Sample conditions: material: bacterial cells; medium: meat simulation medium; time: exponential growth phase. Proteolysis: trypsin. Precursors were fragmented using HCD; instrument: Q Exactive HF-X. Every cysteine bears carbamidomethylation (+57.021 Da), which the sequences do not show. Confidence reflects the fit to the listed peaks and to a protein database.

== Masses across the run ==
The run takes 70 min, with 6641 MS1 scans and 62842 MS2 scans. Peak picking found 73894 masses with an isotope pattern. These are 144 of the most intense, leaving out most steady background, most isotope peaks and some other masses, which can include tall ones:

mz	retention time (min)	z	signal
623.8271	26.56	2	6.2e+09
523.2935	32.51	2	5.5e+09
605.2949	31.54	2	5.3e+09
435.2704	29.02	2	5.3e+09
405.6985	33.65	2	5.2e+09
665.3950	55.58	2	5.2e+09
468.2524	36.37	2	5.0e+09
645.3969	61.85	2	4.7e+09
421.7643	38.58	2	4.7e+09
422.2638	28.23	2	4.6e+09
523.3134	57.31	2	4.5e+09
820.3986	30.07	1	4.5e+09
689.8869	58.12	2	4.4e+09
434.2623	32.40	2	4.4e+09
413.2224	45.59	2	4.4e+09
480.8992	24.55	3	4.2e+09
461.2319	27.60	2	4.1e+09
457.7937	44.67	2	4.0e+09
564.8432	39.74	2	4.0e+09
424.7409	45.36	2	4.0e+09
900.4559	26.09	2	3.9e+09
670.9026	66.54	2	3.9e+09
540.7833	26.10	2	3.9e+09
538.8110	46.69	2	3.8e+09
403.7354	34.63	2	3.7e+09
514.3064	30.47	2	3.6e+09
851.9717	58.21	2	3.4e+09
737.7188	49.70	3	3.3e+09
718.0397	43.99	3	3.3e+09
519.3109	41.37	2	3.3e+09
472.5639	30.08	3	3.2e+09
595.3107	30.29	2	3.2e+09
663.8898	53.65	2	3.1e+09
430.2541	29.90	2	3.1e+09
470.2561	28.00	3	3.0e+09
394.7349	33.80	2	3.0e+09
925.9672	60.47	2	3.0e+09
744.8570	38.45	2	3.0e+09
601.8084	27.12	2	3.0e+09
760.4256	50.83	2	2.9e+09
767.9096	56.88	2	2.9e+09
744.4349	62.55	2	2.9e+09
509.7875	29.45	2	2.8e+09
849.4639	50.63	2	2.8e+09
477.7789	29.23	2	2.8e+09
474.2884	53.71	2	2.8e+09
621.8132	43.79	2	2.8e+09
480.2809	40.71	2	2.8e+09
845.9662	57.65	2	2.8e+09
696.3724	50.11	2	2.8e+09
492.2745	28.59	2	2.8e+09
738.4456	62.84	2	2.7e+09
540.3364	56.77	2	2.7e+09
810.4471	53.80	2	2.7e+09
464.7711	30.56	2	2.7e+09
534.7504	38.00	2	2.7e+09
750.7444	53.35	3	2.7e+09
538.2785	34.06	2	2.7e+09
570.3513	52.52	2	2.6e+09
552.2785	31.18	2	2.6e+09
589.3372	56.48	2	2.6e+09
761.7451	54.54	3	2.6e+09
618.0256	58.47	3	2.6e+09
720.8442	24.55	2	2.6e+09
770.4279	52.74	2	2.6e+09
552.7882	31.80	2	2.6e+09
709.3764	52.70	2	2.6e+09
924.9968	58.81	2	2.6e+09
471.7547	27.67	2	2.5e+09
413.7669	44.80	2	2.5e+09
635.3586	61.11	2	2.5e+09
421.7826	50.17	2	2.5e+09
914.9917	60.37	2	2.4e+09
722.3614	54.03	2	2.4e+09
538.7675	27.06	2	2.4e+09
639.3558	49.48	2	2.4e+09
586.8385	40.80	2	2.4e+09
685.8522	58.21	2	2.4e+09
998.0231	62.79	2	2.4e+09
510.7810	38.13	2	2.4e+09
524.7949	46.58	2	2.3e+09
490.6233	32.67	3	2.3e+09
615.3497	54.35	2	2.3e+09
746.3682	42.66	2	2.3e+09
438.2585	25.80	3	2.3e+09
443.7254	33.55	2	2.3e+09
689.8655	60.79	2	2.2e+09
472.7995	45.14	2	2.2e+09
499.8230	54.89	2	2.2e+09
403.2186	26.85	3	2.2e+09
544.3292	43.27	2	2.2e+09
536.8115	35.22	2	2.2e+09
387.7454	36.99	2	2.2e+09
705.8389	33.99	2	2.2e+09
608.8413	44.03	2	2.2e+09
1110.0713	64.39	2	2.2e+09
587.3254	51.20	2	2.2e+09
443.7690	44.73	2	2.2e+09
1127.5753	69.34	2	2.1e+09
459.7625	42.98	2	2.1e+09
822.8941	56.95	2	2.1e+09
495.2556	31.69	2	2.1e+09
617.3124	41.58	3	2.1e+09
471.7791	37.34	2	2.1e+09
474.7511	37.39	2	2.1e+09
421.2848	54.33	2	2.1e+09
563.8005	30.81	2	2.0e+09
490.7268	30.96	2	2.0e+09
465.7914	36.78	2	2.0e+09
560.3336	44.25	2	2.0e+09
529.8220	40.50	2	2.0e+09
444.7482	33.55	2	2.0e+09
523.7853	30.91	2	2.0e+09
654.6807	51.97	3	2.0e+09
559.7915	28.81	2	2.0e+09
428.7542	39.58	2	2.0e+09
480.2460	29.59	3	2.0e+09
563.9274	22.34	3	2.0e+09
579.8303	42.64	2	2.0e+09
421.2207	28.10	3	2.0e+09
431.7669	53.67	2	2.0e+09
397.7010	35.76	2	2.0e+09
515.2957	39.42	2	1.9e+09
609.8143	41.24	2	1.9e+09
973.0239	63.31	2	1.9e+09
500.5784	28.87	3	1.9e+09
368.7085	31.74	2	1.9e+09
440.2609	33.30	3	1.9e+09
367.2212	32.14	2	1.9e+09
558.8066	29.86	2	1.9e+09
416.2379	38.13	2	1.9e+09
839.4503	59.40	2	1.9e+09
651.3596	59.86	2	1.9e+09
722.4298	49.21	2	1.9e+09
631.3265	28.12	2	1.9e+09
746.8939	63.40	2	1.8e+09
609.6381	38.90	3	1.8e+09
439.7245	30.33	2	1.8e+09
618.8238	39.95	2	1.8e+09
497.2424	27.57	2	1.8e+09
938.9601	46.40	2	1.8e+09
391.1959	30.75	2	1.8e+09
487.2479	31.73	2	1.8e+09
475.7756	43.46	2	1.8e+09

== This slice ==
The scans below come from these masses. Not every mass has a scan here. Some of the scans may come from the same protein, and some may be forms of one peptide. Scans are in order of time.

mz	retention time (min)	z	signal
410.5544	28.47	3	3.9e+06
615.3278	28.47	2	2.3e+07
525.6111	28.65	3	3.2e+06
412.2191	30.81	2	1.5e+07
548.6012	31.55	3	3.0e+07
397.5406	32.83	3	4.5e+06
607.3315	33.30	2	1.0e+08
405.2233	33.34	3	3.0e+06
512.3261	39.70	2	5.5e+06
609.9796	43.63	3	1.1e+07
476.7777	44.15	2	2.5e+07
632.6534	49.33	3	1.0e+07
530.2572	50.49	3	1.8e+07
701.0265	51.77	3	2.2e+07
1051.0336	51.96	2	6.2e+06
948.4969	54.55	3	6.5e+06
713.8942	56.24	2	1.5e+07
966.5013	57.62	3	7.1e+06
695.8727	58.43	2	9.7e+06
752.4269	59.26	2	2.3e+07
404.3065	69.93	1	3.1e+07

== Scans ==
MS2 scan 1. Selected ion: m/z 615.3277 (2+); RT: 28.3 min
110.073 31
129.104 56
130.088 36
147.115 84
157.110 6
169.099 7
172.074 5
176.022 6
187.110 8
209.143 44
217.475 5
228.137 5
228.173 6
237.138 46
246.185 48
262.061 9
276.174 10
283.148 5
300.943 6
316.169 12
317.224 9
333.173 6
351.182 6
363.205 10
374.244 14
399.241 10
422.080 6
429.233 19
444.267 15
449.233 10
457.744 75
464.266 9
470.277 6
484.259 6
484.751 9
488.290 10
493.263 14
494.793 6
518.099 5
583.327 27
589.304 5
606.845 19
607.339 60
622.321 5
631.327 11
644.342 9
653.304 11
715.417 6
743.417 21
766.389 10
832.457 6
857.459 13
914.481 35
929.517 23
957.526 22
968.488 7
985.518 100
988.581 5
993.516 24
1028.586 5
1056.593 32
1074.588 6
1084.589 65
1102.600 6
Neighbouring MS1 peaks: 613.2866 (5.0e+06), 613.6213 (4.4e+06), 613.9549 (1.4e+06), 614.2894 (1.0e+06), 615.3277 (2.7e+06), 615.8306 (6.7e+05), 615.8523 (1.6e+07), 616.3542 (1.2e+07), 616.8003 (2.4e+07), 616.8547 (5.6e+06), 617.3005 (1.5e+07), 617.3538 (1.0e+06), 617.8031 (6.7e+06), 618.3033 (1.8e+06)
Peaks accounted for: 110.073 immonium H | 129.104 y1-H2O | 130.088 y1-NH3 | 147.115 y1 | 209.143 a2 | 237.138 b2 | 333.173 b3-H2O | 351.182 b3 | 464.266 b4 | 583.327 precursor-CH4SO++ | 589.304 y7-CH4SO | 653.304 y7 | 766.389 y8 | 929.517 y10-CH4SO | 993.516 y10 | 1028.586 y11-CH4SO
Peptide call: HVNIISSGGM[Oxidation]AK
Estimated probability: 0.90
Runners-up: nothing close
Source protein: S4 domain-containing protein YaaA (yaaA, A0AAW9JVV7)

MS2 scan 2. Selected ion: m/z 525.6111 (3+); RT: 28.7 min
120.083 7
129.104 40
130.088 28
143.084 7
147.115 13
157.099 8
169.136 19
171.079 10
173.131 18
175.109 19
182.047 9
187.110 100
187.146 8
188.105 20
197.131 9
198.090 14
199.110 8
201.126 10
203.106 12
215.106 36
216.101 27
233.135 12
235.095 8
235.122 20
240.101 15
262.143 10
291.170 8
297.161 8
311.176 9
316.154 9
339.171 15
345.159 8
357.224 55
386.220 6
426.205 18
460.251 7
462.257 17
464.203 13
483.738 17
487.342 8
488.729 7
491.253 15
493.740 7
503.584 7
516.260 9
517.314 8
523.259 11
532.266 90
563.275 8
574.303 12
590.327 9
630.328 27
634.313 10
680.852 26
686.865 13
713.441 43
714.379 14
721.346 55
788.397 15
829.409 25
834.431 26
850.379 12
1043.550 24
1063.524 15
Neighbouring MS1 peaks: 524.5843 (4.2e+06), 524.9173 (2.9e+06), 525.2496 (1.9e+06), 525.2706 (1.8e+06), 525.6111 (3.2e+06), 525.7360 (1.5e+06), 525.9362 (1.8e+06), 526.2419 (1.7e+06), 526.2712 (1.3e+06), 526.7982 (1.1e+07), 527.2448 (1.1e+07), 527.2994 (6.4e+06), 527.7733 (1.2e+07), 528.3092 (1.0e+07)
Peaks accounted for: 129.104 y1-H2O | 130.088 y1-NH3 | 147.115 y1 | 175.109 a2 | 203.106 b2 | 291.170 y3 | 491.253 y5 | 590.327 y6 | 686.865 y13++ | 1043.550 y10
Peptide call: TTNSKPLNEVAEGSK
Estimated probability: 0.90
Runners-up: nothing close
Source protein: PTS system mannose/fructose/sorbose family transporter subunit IID (RAK27_00260, A0AAW9JL25)

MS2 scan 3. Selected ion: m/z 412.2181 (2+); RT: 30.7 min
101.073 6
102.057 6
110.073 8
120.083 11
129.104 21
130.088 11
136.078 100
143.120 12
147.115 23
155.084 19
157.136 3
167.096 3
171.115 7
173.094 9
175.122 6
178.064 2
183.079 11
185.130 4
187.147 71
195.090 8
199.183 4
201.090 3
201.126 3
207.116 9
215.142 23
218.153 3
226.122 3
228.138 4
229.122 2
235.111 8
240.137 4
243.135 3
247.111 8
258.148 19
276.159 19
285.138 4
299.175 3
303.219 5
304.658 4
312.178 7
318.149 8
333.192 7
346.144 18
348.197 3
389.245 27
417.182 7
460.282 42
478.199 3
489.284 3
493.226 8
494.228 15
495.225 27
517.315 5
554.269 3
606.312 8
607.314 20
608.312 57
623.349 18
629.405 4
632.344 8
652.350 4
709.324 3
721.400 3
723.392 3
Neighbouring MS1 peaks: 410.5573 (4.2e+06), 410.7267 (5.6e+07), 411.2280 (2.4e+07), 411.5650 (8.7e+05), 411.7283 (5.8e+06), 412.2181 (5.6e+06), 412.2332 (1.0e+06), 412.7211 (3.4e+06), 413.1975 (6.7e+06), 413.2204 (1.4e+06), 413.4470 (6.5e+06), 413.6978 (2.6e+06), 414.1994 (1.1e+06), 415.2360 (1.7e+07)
Peaks accounted for: 102.057 a1 | 129.104 y1-H2O | 130.088 y1-NH3 | 136.078 immonium Y | 147.115 y1 | 157.136 int(AL-CO) | 173.094 a2 | 183.079 b2-H2O | 185.130 int(AL) | 201.090 b2 | 207.116 int(AY-CO) | 215.142 int(LE-CO) | 235.111 int(AY) | 243.135 int(LE) | 258.148 y2-H2O | 276.159 y2 | 312.178 y5++ | 346.144 b3-H2O | 348.197 int(YAL) | 389.245 y3 | 417.182 b4-H2O | 460.282 y4 | 623.349 y5
Peptide call: EAYALEK
Estimated probability: 0.90
Runners-up: nothing close
Source protein: Ribonuclease Z (rnz, A0AAW9K7B1)

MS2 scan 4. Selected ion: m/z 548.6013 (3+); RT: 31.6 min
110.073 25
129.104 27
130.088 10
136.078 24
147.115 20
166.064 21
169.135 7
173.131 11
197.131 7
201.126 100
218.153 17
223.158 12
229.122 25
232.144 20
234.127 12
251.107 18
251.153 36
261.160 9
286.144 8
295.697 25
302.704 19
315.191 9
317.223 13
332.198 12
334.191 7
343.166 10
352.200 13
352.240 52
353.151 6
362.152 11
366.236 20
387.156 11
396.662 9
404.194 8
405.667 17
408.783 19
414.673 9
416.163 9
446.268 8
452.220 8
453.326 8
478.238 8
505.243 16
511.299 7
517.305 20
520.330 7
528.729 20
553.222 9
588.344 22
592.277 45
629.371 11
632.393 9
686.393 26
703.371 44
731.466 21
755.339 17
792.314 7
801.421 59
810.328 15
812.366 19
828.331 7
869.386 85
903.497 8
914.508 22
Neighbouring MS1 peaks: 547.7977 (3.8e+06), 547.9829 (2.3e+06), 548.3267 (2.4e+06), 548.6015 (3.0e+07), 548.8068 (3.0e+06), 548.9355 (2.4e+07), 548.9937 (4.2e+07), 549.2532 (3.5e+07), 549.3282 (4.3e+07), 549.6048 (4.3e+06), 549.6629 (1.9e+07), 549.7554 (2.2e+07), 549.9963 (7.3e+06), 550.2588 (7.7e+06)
Peaks accounted for: 110.073 immonium H | 129.104 y1-H2O | 130.088 y1-NH3 | 136.078 immonium Y | 147.115 y1 | 201.126 y2-NH3 | 218.153 y2 | 251.107 a2 | 317.223 y3 | 362.152 b6-H2O++ | 387.156 int(DAAE) | 405.667 b7-H2O++ | 414.673 b7++ | 416.163 b3 | 446.268 y4 | 517.305 y5 | 528.729 b9++ | 553.222 b4 | 588.344 y6 | 703.371 y7 | 810.328 b7-H2O | 828.331 b7 | 903.497 y9
Peptide call: DYHHSTSLDAAEVAK
Estimated probability: 0.99
Runners-up: nothing close
Source protein: Ribonuclease Z (rnz, A0AAW9K7B1)
Further peaks fit a co-eluting peptide: DLGGYSTGDGR, 2+, precursor 549.25. Ions: 229.122 b2 | 232.144 y2 | 286.144 b3 | 343.166 b4 | 404.194 y4 | 505.243 y5 | 592.277 y6 | 755.339 y7 | 812.366 y8 | 869.386 y9

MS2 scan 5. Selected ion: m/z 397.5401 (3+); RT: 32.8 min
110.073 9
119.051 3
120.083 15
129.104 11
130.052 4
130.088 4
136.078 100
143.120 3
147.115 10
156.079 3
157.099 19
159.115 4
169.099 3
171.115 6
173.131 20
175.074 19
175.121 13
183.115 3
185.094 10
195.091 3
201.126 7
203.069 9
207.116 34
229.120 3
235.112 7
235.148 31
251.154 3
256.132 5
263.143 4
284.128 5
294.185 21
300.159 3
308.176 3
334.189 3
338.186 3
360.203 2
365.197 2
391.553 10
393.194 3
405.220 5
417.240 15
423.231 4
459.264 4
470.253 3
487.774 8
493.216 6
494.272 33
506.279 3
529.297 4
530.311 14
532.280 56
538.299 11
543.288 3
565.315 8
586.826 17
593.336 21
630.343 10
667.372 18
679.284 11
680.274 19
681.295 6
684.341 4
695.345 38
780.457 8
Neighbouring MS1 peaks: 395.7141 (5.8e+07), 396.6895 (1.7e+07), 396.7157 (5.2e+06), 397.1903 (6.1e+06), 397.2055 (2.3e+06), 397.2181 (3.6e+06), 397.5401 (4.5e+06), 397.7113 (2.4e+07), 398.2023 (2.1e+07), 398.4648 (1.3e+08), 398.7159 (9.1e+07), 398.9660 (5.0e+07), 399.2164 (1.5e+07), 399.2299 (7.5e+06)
Peaks accounted for: no assignments
Peptide call: no peptide assigned

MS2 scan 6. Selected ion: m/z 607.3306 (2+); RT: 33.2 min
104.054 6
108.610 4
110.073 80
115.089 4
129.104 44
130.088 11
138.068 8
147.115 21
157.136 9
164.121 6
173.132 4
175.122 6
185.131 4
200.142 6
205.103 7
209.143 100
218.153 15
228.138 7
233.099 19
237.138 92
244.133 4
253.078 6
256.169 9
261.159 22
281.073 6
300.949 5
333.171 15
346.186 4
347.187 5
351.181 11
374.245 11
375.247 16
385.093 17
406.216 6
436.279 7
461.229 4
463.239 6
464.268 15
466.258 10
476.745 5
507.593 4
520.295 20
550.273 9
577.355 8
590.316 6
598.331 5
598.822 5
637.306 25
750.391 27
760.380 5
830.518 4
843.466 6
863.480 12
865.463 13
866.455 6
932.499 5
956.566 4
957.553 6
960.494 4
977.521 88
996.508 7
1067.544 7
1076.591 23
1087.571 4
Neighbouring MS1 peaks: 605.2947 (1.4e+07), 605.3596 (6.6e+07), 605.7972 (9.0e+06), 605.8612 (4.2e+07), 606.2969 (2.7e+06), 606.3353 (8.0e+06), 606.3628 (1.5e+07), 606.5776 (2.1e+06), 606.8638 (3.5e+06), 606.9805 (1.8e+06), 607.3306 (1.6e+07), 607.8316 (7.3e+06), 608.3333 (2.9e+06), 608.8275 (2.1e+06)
Against scan 1, the neutral mass is about 15.99 Da lighter. The peaks in common include scan 1's b2, b3, b4 and y1. Shifted by that mass: scan 1's y7 to 637.306, y8 to 750.391, y10 to 977.521.
Peaks accounted for: 104.054 immonium M | 110.073 immonium H | 129.104 y1-H2O | 130.088 y1-NH3 | 147.115 y1 | 200.142 y2-H2O | 209.143 a2 | 218.153 y2 | 228.138 int(NI) | 237.138 b2 | 333.171 b3-H2O | 351.181 b3 | 406.216 y4 | 463.239 y5 | 464.268 b4 | 550.273 y6 | 577.355 b5 | 598.822 precursor-NH3++ | 637.306 y7 | 750.391 y8 | 863.480 y9 | 865.463 b9 | 960.494 y10-NH3 | 977.521 y10 | 996.508 b10 | 1067.544 b11 | 1076.591 y11
Peptide call: HVNIISSGGMAK
Estimated probability: 0.99
Runners-up: nothing close
Source protein: S4 domain-containing protein YaaA (yaaA, A0AAW9JVV7)

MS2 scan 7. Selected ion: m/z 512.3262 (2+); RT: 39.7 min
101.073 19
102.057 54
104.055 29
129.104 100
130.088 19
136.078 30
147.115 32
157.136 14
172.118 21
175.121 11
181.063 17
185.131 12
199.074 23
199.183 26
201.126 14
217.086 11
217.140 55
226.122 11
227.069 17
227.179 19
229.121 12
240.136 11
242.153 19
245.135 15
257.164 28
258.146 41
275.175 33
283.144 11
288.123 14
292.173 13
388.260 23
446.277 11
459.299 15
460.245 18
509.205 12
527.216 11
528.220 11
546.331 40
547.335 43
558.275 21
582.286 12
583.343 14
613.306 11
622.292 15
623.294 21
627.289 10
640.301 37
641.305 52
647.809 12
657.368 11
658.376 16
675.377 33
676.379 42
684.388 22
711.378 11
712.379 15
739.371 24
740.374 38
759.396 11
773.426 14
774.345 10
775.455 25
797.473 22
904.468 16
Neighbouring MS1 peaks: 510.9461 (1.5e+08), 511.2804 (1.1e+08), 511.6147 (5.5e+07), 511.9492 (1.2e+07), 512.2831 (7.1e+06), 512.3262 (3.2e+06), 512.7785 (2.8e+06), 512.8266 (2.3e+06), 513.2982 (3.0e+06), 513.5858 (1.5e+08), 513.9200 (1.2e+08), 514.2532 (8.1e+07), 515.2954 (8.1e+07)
Peaks accounted for: 175.121 y1 | 199.183 a2 | 227.179 b2 | 292.173 y5++ | 446.277 y4 | 583.343 y5 | 684.388 y6 | 797.473 y7
Peptide call: LLLTHISAR
Estimated probability: 0.90
Runners-up: nothing close
Source protein: Ribonuclease Z (rnz, A0AAW9K7B1)
Further peaks fit a co-eluting peptide: EDGDKIVVESALQK, 3+, precursor 510.95. Ions: 147.115 y1 | 275.175 y2 | 388.260 y3 | 459.299 y4 | 546.331 y5 | 675.377 y6

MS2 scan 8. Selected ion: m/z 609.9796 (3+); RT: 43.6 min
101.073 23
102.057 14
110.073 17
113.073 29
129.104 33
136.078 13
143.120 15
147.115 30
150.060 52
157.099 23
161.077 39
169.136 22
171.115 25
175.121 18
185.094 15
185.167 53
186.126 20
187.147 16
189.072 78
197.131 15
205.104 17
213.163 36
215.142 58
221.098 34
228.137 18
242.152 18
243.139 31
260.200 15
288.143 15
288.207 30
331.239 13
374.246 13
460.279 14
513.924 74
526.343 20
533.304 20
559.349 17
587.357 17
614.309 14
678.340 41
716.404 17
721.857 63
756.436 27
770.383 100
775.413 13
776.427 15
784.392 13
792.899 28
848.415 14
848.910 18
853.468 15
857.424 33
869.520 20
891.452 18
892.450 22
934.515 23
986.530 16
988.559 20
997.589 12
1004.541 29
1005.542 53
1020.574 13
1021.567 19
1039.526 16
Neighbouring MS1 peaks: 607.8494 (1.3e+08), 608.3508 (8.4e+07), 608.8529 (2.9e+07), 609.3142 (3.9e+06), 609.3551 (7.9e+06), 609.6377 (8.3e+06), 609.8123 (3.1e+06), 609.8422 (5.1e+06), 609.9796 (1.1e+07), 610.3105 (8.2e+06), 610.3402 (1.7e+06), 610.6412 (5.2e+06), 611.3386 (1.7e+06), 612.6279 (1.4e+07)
Peaks accounted for: 101.073 immonium Q | 102.057 immonium E | 110.073 immonium H | 129.104 y1-H2O | 147.115 y1 | 215.142 a2 | 243.139 b2 | 260.200 y2 | 331.239 y3 | 460.279 y4 | 559.349 y5 | 784.392 y14-NH3++ | 792.899 y14++ | 848.415 y15-H2O++ | 848.910 y15-NH3++ | 857.424 y15++ | 988.559 y9
Peptide call: IEESN[Deamidated]HQGMLQVEALK as its M+1 isotope
Estimated probability: 0.60
Runners-up: IEESNHQ[Deamidated]GMLQVEALK as its M+1 isotope (0.15)
Source protein: Ribonuclease Z (rnz, A0AAW9K7B1), if the peptide is right

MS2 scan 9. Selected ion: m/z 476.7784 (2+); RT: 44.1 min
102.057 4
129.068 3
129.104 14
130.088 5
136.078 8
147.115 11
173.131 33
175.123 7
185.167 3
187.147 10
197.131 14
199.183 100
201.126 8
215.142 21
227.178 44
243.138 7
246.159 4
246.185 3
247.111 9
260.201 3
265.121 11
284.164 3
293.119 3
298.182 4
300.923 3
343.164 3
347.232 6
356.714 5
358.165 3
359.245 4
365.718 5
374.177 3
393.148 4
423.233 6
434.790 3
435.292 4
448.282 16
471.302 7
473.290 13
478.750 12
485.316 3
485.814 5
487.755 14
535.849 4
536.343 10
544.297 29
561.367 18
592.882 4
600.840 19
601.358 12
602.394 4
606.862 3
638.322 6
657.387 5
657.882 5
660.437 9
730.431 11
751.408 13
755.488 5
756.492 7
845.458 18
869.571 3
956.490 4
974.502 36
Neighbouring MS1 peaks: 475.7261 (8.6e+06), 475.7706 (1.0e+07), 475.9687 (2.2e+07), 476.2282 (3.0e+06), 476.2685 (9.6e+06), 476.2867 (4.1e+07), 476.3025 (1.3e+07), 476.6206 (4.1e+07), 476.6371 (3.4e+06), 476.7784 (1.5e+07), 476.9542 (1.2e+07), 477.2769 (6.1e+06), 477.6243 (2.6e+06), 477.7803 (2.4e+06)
Peaks accounted for: 102.057 a1 | 129.104 y1-H2O | 130.088 y1-NH3 | 136.078 immonium Y | 147.115 y1 | 260.201 y2 | 265.121 a2 | 293.119 b2 | 347.232 y3 | 374.177 b3-H2O | 448.282 y4 | 561.367 y5 | 660.437 y6
Peptide call: EYVLTSLK
Estimated probability: 0.90
Runners-up: nothing close
Source protein: Ribonuclease Z (rnz, A0AAW9K7B1)
Further peaks fit a co-eluting peptide: ILIIEDEKNLAR, 3+, precursor 476.29. Ions: 175.123 y1 | 227.178 b2 | 246.159 y2 | 359.245 y3 | 473.290 y4 | 730.431 y6 | 845.458 y7 | 974.502 y8

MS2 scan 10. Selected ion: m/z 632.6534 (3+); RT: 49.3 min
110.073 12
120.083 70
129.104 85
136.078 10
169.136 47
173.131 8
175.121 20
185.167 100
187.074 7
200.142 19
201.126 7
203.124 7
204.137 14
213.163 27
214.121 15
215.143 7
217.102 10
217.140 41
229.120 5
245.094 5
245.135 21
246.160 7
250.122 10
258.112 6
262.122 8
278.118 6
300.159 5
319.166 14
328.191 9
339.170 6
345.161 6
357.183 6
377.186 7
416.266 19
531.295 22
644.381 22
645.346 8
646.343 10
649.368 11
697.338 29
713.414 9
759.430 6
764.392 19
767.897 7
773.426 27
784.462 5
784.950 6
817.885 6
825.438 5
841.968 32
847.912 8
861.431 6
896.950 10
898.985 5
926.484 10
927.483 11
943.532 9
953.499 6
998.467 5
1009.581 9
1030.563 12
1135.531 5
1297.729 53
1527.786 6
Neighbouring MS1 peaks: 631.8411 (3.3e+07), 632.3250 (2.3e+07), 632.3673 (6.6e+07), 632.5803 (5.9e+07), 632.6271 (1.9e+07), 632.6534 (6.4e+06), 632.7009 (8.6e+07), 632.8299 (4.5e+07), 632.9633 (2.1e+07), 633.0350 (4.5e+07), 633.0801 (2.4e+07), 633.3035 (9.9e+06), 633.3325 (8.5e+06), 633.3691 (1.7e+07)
Peaks accounted for: 110.073 immonium H | 120.083 immonium F | 136.078 immonium Y | 173.131 a2 | 175.121 y1 | 201.126 b2 | 767.897 y13++ | 847.912 y14++ | 927.483 y8
Peptide call: VTCLELDHGIQSFGYR as its M+1 isotope
Estimated probability: 0.40
Runners-up: nothing close
Source protein: Ribonuclease Z (rnz, A0AAW9K7B1), if the peptide is right

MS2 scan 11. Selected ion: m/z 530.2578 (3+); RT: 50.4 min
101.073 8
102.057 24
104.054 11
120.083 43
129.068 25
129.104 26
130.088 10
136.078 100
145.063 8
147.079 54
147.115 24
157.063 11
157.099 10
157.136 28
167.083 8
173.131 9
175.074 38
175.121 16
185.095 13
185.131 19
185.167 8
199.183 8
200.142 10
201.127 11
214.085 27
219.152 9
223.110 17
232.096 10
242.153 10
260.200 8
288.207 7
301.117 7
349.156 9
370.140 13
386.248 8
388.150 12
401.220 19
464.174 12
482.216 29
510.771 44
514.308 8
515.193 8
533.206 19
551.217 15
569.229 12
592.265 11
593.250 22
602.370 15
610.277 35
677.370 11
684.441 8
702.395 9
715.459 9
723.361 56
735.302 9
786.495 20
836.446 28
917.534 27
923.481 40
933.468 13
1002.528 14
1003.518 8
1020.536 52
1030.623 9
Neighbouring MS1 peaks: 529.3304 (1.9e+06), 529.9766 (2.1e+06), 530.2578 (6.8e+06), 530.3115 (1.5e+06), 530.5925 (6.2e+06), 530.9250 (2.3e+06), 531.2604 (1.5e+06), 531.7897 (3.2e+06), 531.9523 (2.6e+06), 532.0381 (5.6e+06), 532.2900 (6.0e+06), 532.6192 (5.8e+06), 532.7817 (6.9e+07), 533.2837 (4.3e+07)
Peaks accounted for: no assignments
Peptide call: unidentified

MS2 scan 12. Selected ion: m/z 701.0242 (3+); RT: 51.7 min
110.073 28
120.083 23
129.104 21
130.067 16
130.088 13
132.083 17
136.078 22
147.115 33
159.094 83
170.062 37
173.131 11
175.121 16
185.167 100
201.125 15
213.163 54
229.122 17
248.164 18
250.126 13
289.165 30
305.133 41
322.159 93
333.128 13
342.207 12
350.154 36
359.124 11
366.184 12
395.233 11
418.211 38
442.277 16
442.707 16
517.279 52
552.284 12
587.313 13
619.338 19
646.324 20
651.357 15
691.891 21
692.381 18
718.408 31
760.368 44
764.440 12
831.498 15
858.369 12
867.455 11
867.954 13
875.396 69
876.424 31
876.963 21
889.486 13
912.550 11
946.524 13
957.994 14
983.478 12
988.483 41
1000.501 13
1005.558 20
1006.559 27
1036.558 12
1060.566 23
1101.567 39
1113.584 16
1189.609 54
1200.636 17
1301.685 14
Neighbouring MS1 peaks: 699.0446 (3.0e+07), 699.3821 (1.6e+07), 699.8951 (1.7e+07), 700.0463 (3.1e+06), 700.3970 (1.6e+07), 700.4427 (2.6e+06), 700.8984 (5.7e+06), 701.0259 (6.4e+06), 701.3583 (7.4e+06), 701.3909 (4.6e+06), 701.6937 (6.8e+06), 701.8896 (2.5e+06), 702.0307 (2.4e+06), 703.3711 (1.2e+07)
Peaks accounted for: 110.073 immonium H | 136.078 immonium Y | 159.094 immonium W | 173.131 int(TV-CO) | 175.121 y1 | 201.125 int(TV) | 229.122 int(LD) | 289.165 y2 | 322.159 a2 | 350.154 b2 | 359.124 int(DNE) | 418.211 y3 | 517.279 y4 | 646.324 y5 | 760.368 y6 | 858.369 y7-NH3 | 867.455 y15-H2O++ | 867.954 y15-NH3++ | 875.396 y7 | 957.994 y16++ | 988.483 y8 | 1000.501 b8 | 1101.567 y9 | 1113.584 b9 | 1200.636 y10 | 1301.685 y11
Peptide call: WYLAEHTVLLDNEVENR
Estimated probability: 0.99
Runners-up: nothing close
Source protein: S4 domain-containing protein YaaA (yaaA, A0AAW9JVV7)
Further peaks fit a co-eluting peptide: IVENDIVETLEK, 2+, precursor 701.39. Ions: 147.115 y1 | 213.163 b2 | 342.207 b3 | 619.338 y5 | 718.408 y6 | 831.498 y7 | 946.524 y8 | 1060.566 y9 | 1189.609 y10

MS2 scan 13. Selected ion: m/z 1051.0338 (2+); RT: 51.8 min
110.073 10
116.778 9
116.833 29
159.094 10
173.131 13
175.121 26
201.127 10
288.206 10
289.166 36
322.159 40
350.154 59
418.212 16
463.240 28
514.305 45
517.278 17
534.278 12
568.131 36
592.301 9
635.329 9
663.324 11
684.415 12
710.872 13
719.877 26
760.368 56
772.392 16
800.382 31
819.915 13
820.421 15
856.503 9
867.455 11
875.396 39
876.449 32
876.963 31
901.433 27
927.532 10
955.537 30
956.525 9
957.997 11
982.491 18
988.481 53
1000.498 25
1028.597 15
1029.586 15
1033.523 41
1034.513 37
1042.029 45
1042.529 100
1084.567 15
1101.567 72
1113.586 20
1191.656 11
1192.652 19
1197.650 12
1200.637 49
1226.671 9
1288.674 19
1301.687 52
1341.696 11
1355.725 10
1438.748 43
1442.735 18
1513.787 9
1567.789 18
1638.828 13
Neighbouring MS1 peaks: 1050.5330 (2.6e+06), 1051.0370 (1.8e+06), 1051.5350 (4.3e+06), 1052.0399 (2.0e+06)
Same neutral mass as scan 12, at another charge and at about the same time. The peaks in common include scan 12's y4, y6, y7, y8, y9, y10, y11 and y16++.
Peaks accounted for: 110.073 immonium H | 159.094 immonium W | 173.131 int(TV-CO) | 175.121 y1 | 201.127 int(TV) | 289.166 y2 | 322.159 a2 | 350.154 b2 | 418.212 y3 | 463.240 b3 | 517.278 y4 | 534.278 b4 | 635.329 a5 | 663.324 b5 | 710.872 y12-H2O++ | 719.877 y12++ | 760.368 y6 | 772.392 a6 | 800.382 b6 | 819.915 y14++ | 820.421 y14++ isotope | 867.455 y15-H2O++ | 875.396 y7 | 901.433 b7 | 957.997 y16++ | 982.491 b8-H2O | 988.481 y8 | 1000.498 b8 | 1042.029 precursor-H2O++ | 1042.529 precursor-NH3++ | 1101.567 y9 | 1113.586 b9 | 1200.637 y10 | 1226.671 b10 | 1301.687 y11 | 1341.696 b11 | 1438.748 y12 | 1567.789 y13 | 1638.828 y14
Peptide call: WYLAEHTVLLDNEVENR
Estimated probability: 0.99
Runners-up: nothing close
Source protein: S4 domain-containing protein YaaA (yaaA, A0AAW9JVV7)

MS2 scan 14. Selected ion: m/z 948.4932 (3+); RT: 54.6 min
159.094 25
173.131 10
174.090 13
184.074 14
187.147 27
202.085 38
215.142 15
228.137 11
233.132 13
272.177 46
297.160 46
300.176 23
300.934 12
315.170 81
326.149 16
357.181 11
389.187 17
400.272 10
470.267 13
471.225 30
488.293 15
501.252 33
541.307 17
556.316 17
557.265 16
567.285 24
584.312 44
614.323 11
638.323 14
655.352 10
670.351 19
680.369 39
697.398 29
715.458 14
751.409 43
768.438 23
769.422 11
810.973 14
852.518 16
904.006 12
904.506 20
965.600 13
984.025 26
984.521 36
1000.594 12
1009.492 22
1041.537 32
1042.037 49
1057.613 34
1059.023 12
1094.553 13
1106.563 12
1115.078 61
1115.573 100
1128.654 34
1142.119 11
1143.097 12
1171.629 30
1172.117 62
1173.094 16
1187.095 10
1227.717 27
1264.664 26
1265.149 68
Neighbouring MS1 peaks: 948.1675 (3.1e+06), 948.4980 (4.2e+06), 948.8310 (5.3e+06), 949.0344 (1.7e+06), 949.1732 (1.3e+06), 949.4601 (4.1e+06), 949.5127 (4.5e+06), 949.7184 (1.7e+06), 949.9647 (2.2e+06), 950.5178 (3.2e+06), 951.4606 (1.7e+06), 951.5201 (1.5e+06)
Peaks accounted for: 159.094 immonium W | 174.090 a2 | 184.074 b2-H2O | 202.085 b2 | 272.177 y2 | 297.160 b3-H2O | 315.170 b3 | 400.272 y3 | 501.252 b4 | 715.458 y6 | 810.973 y14++ | 852.518 y7 | 904.006 y16++ | 904.506 y16++ isotope | 965.600 y8 | 984.025 y17++ | 984.521 y17++ isotope | 1041.537 y18++ | 1042.037 y18++ isotope | 1106.563 y19-NH3++ | 1115.078 y19++ | 1115.573 y19++ isotope | 1264.664 y21++
Peptide call: NSIWLFDCGEGTQQQILHTTLKPR as its M+1 isotope
Estimated probability: 0.95
Runners-up: nothing close
Source protein: Ribonuclease Z (rnz, A0AAW9K7B1)

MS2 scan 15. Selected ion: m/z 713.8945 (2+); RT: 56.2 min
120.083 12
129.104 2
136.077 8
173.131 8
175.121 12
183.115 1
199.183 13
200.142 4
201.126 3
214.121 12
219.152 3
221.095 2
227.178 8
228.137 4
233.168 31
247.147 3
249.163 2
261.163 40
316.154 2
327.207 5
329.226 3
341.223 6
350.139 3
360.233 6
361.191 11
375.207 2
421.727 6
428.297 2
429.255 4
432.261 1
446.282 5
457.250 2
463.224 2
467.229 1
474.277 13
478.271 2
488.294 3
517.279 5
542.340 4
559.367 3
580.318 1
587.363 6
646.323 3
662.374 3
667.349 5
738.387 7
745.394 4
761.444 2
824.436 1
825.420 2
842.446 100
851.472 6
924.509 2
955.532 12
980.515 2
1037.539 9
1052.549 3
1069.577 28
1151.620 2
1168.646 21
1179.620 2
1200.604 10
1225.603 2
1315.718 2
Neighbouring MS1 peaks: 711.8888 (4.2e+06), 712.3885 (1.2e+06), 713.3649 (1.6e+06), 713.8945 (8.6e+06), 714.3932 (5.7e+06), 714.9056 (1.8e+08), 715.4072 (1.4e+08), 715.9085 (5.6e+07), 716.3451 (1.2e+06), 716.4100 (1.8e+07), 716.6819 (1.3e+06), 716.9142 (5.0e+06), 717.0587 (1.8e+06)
Peaks accounted for: 136.077 immonium Y | 175.121 y1 | 199.183 a2 | 227.178 b2 | 429.255 b4-H2O | 467.229 y3 | 580.318 y4 | 667.349 y5 | 738.387 y6 | 851.472 y7 | 980.515 y8 | 1037.539 y9 | 1200.604 y10
Peptide call: LLYGELASLYER
Estimated probability: 0.99
Runners-up: nothing close
Source protein: Cysteine hydrolase family protein (RAK27_16045, A0AAW9JXX6)

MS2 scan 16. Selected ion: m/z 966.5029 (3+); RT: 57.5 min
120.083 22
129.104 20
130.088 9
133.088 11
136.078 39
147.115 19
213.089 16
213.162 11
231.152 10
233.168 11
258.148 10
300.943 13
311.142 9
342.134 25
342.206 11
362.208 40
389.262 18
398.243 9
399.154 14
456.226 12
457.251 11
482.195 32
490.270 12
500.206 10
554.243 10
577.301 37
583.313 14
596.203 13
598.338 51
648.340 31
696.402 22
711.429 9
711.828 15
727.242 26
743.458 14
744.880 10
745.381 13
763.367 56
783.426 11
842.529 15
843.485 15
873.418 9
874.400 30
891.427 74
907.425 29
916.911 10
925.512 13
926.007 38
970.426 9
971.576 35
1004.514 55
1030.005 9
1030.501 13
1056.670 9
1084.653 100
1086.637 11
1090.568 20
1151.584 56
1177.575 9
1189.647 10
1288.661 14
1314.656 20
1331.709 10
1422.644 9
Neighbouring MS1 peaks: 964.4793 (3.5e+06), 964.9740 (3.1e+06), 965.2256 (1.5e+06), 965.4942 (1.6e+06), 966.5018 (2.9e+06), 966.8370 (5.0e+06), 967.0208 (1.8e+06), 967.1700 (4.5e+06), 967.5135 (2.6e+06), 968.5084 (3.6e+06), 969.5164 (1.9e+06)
Peaks accounted for: 120.083 immonium F | 129.104 y1-H2O | 130.088 y1-NH3 | 136.078 immonium Y | 147.115 y1 | 213.089 int(PD) | 213.162 int(IV) | 258.148 y2-NH3 | 311.142 int(YF) | 342.134 int(PDE) | 342.206 int(IVE) | 362.208 y3 | 389.262 b3 | 399.154 int(PDEG) | 490.270 y4 | 500.206 int(PDEGT) | 577.301 y5 | 583.313 int(PGSIVE) | 648.340 y6 | 743.458 b7 | 763.367 y7 | 783.426 b15-H2O++ | 842.529 b8 | 873.418 y8-H2O | 874.400 y8-NH3 | 891.427 y8 | 907.425 y16++ | 971.576 b9 | 1004.514 y9 | 1084.653 b10 | 1151.584 y10 | 1314.656 y11
Peptide call: KIFPGSIVEIPDEGTYFIQDASQSQK
Estimated probability: 0.99
Runners-up: nothing close
Source protein: S4 domain-containing protein YaaA (yaaA, A0AAW9JVV7)

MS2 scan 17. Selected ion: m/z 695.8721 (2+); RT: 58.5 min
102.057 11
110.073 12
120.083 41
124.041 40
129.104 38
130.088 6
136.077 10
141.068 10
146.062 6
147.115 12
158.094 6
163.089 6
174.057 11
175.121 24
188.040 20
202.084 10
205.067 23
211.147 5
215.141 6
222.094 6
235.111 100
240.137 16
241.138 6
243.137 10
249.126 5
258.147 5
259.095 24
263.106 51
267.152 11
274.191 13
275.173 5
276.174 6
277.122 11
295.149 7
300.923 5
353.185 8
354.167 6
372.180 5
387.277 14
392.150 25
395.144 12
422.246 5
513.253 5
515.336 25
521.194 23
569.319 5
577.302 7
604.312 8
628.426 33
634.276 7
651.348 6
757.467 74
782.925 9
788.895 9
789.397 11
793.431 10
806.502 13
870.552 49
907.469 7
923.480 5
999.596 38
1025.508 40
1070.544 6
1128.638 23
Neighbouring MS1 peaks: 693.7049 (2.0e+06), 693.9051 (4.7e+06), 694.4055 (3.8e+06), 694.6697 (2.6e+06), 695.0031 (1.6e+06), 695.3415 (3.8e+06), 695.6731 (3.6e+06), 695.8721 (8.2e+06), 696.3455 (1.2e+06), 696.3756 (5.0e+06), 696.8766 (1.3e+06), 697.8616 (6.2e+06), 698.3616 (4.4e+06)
Peaks accounted for: 102.057 immonium E | 120.083 immonium F | 158.094 y1-NH3 | 175.121 y1 | 215.141 int(EI-CO) | 235.111 a2 | 243.137 int(EI) | 249.126 int(FE-CO) | 259.095 int(EE) | 263.106 b2 | 274.191 y2 | 277.122 int(FE) | 372.180 int(EEI) | 387.277 y3 | 392.150 b3 | 515.336 y4 | 521.194 b4 | 628.426 y5 | 634.276 b5 | 757.467 y6 | 870.552 y7 | 999.596 y8 | 1128.638 y9
Peptide call: DFEEIEIQLVR
Estimated probability: 0.99
Runners-up: nothing close
Source protein: Ribonuclease Z (rnz, A0AAW9K7B1)

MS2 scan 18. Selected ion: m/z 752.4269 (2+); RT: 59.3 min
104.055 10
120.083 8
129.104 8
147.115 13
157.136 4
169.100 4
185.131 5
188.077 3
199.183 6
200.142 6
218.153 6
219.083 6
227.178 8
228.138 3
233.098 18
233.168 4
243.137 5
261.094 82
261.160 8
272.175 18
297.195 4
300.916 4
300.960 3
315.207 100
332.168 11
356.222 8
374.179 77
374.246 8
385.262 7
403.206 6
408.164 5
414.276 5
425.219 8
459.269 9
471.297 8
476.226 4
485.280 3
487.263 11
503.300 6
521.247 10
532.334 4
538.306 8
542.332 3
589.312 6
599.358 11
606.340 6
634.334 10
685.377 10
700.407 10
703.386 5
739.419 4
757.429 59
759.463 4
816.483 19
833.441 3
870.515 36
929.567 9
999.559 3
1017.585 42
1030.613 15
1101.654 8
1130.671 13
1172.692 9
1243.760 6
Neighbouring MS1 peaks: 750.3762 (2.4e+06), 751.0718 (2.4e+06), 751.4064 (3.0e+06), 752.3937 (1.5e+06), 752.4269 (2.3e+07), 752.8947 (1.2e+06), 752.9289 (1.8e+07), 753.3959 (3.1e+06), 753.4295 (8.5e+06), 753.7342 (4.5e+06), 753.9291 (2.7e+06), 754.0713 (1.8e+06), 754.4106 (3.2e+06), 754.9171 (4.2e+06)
Peaks accounted for: 104.055 immonium M | 120.083 immonium F | 129.104 y1-H2O | 147.115 y1 | 169.100 int(PA) | 199.183 int(LL-CO) | 200.142 y2-H2O | 218.153 y2 | 227.178 int(LL) | 228.138 int(AGV) | 233.098 a2 | 243.137 int(EL) | 261.094 b2 | 297.195 y3-H2O | 315.207 y3 | 356.222 int(ELL) | 374.179 b3 | 374.246 int(LLF) | 414.276 y4 | 459.269 a4 | 471.297 y5 | 487.263 b4 | 542.332 y6 | 599.358 y7 | 606.340 a5 | 634.334 b5 | 700.407 y8 | 739.419 y9-H2O | 757.429 y9 | 870.515 y10 | 1017.585 y11 | 1130.671 y12 | 1243.760 y13
Peptide call: MELLFLGTGAGVPAK
Estimated probability: 0.99
Runners-up: nothing close
Source protein: Ribonuclease Z (rnz, A0AAW9K7B1)
Further peaks fit a co-eluting peptide: AIM[Oxidation]AATLGNLFIPR, 2+, precursor 752.43. Ions: 185.131 b2 | 272.175 y2 | 332.168 b3 | 385.262 y3 | 403.206 b4 | 532.334 y4 | 759.463 y6 | 816.483 y7 | 929.567 y8 | 1030.613 y9 | 1101.654 y10 | 1172.692 y11

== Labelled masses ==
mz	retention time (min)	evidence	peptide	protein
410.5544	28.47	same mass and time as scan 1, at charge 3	HVNIISSGGM[Oxidation]AK	yaaA
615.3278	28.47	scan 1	HVNIISSGGM[Oxidation]AK	yaaA
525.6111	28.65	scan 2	TTNSKPLNEVAEGSK	PTS system mannose/fructose/sorbose family transporter subunit IID (A0AAW9JL25)
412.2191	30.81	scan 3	EAYALEK	rnz
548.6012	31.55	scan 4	DYHHSTSLDAAEVAK	rnz
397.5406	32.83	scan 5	not assigned	-
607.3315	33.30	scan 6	HVNIISSGGMAK	yaaA
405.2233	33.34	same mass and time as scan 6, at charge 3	HVNIISSGGMAK	yaaA
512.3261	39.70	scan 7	LLLTHISAR	rnz
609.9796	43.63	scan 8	IEESN[Deamidated]HQGMLQVEALK as its M+1 isotope (uncertain)	rnz, if the peptide is right
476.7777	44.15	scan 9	EYVLTSLK	rnz
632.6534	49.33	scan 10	VTCLELDHGIQSFGYR as its M+1 isotope (only a guess)	rnz, if the peptide is right
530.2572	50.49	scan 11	not assigned	-
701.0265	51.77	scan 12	WYLAEHTVLLDNEVENR	yaaA
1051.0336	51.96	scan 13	WYLAEHTVLLDNEVENR	yaaA
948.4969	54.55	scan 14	NSIWLFDCGEGTQQQILHTTLKPR as its M+1 isotope	rnz
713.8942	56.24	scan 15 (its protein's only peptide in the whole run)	LLYGELASLYER	Cysteine hydrolase family protein (A0AAW9JXX6) (rests on one peptide)
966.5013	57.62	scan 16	KIFPGSIVEIPDEGTYFIQDASQSQK	yaaA
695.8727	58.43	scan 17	DFEEIEIQLVR	rnz
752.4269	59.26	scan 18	MELLFLGTGAGVPAK	rnz
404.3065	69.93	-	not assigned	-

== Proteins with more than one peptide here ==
- Scans 1, 6, 12, 13 and 16: 3 peptides of S4 domain-containing protein YaaA (yaaA, A0AAW9JVV7). These scans cover residues 20-48 and 52-77 of its 80 residues.
- Scans 3, 4, 7, 9, 14, 17 and 18: 7 peptides of Ribonuclease Z (rnz, A0AAW9K7B1). These scans cover residues 1-15, 31-54, 98-105, 245-259, 266-274, 279-285 and 299-309 of its 312 residues. Scans 8 and 10 may belong here too.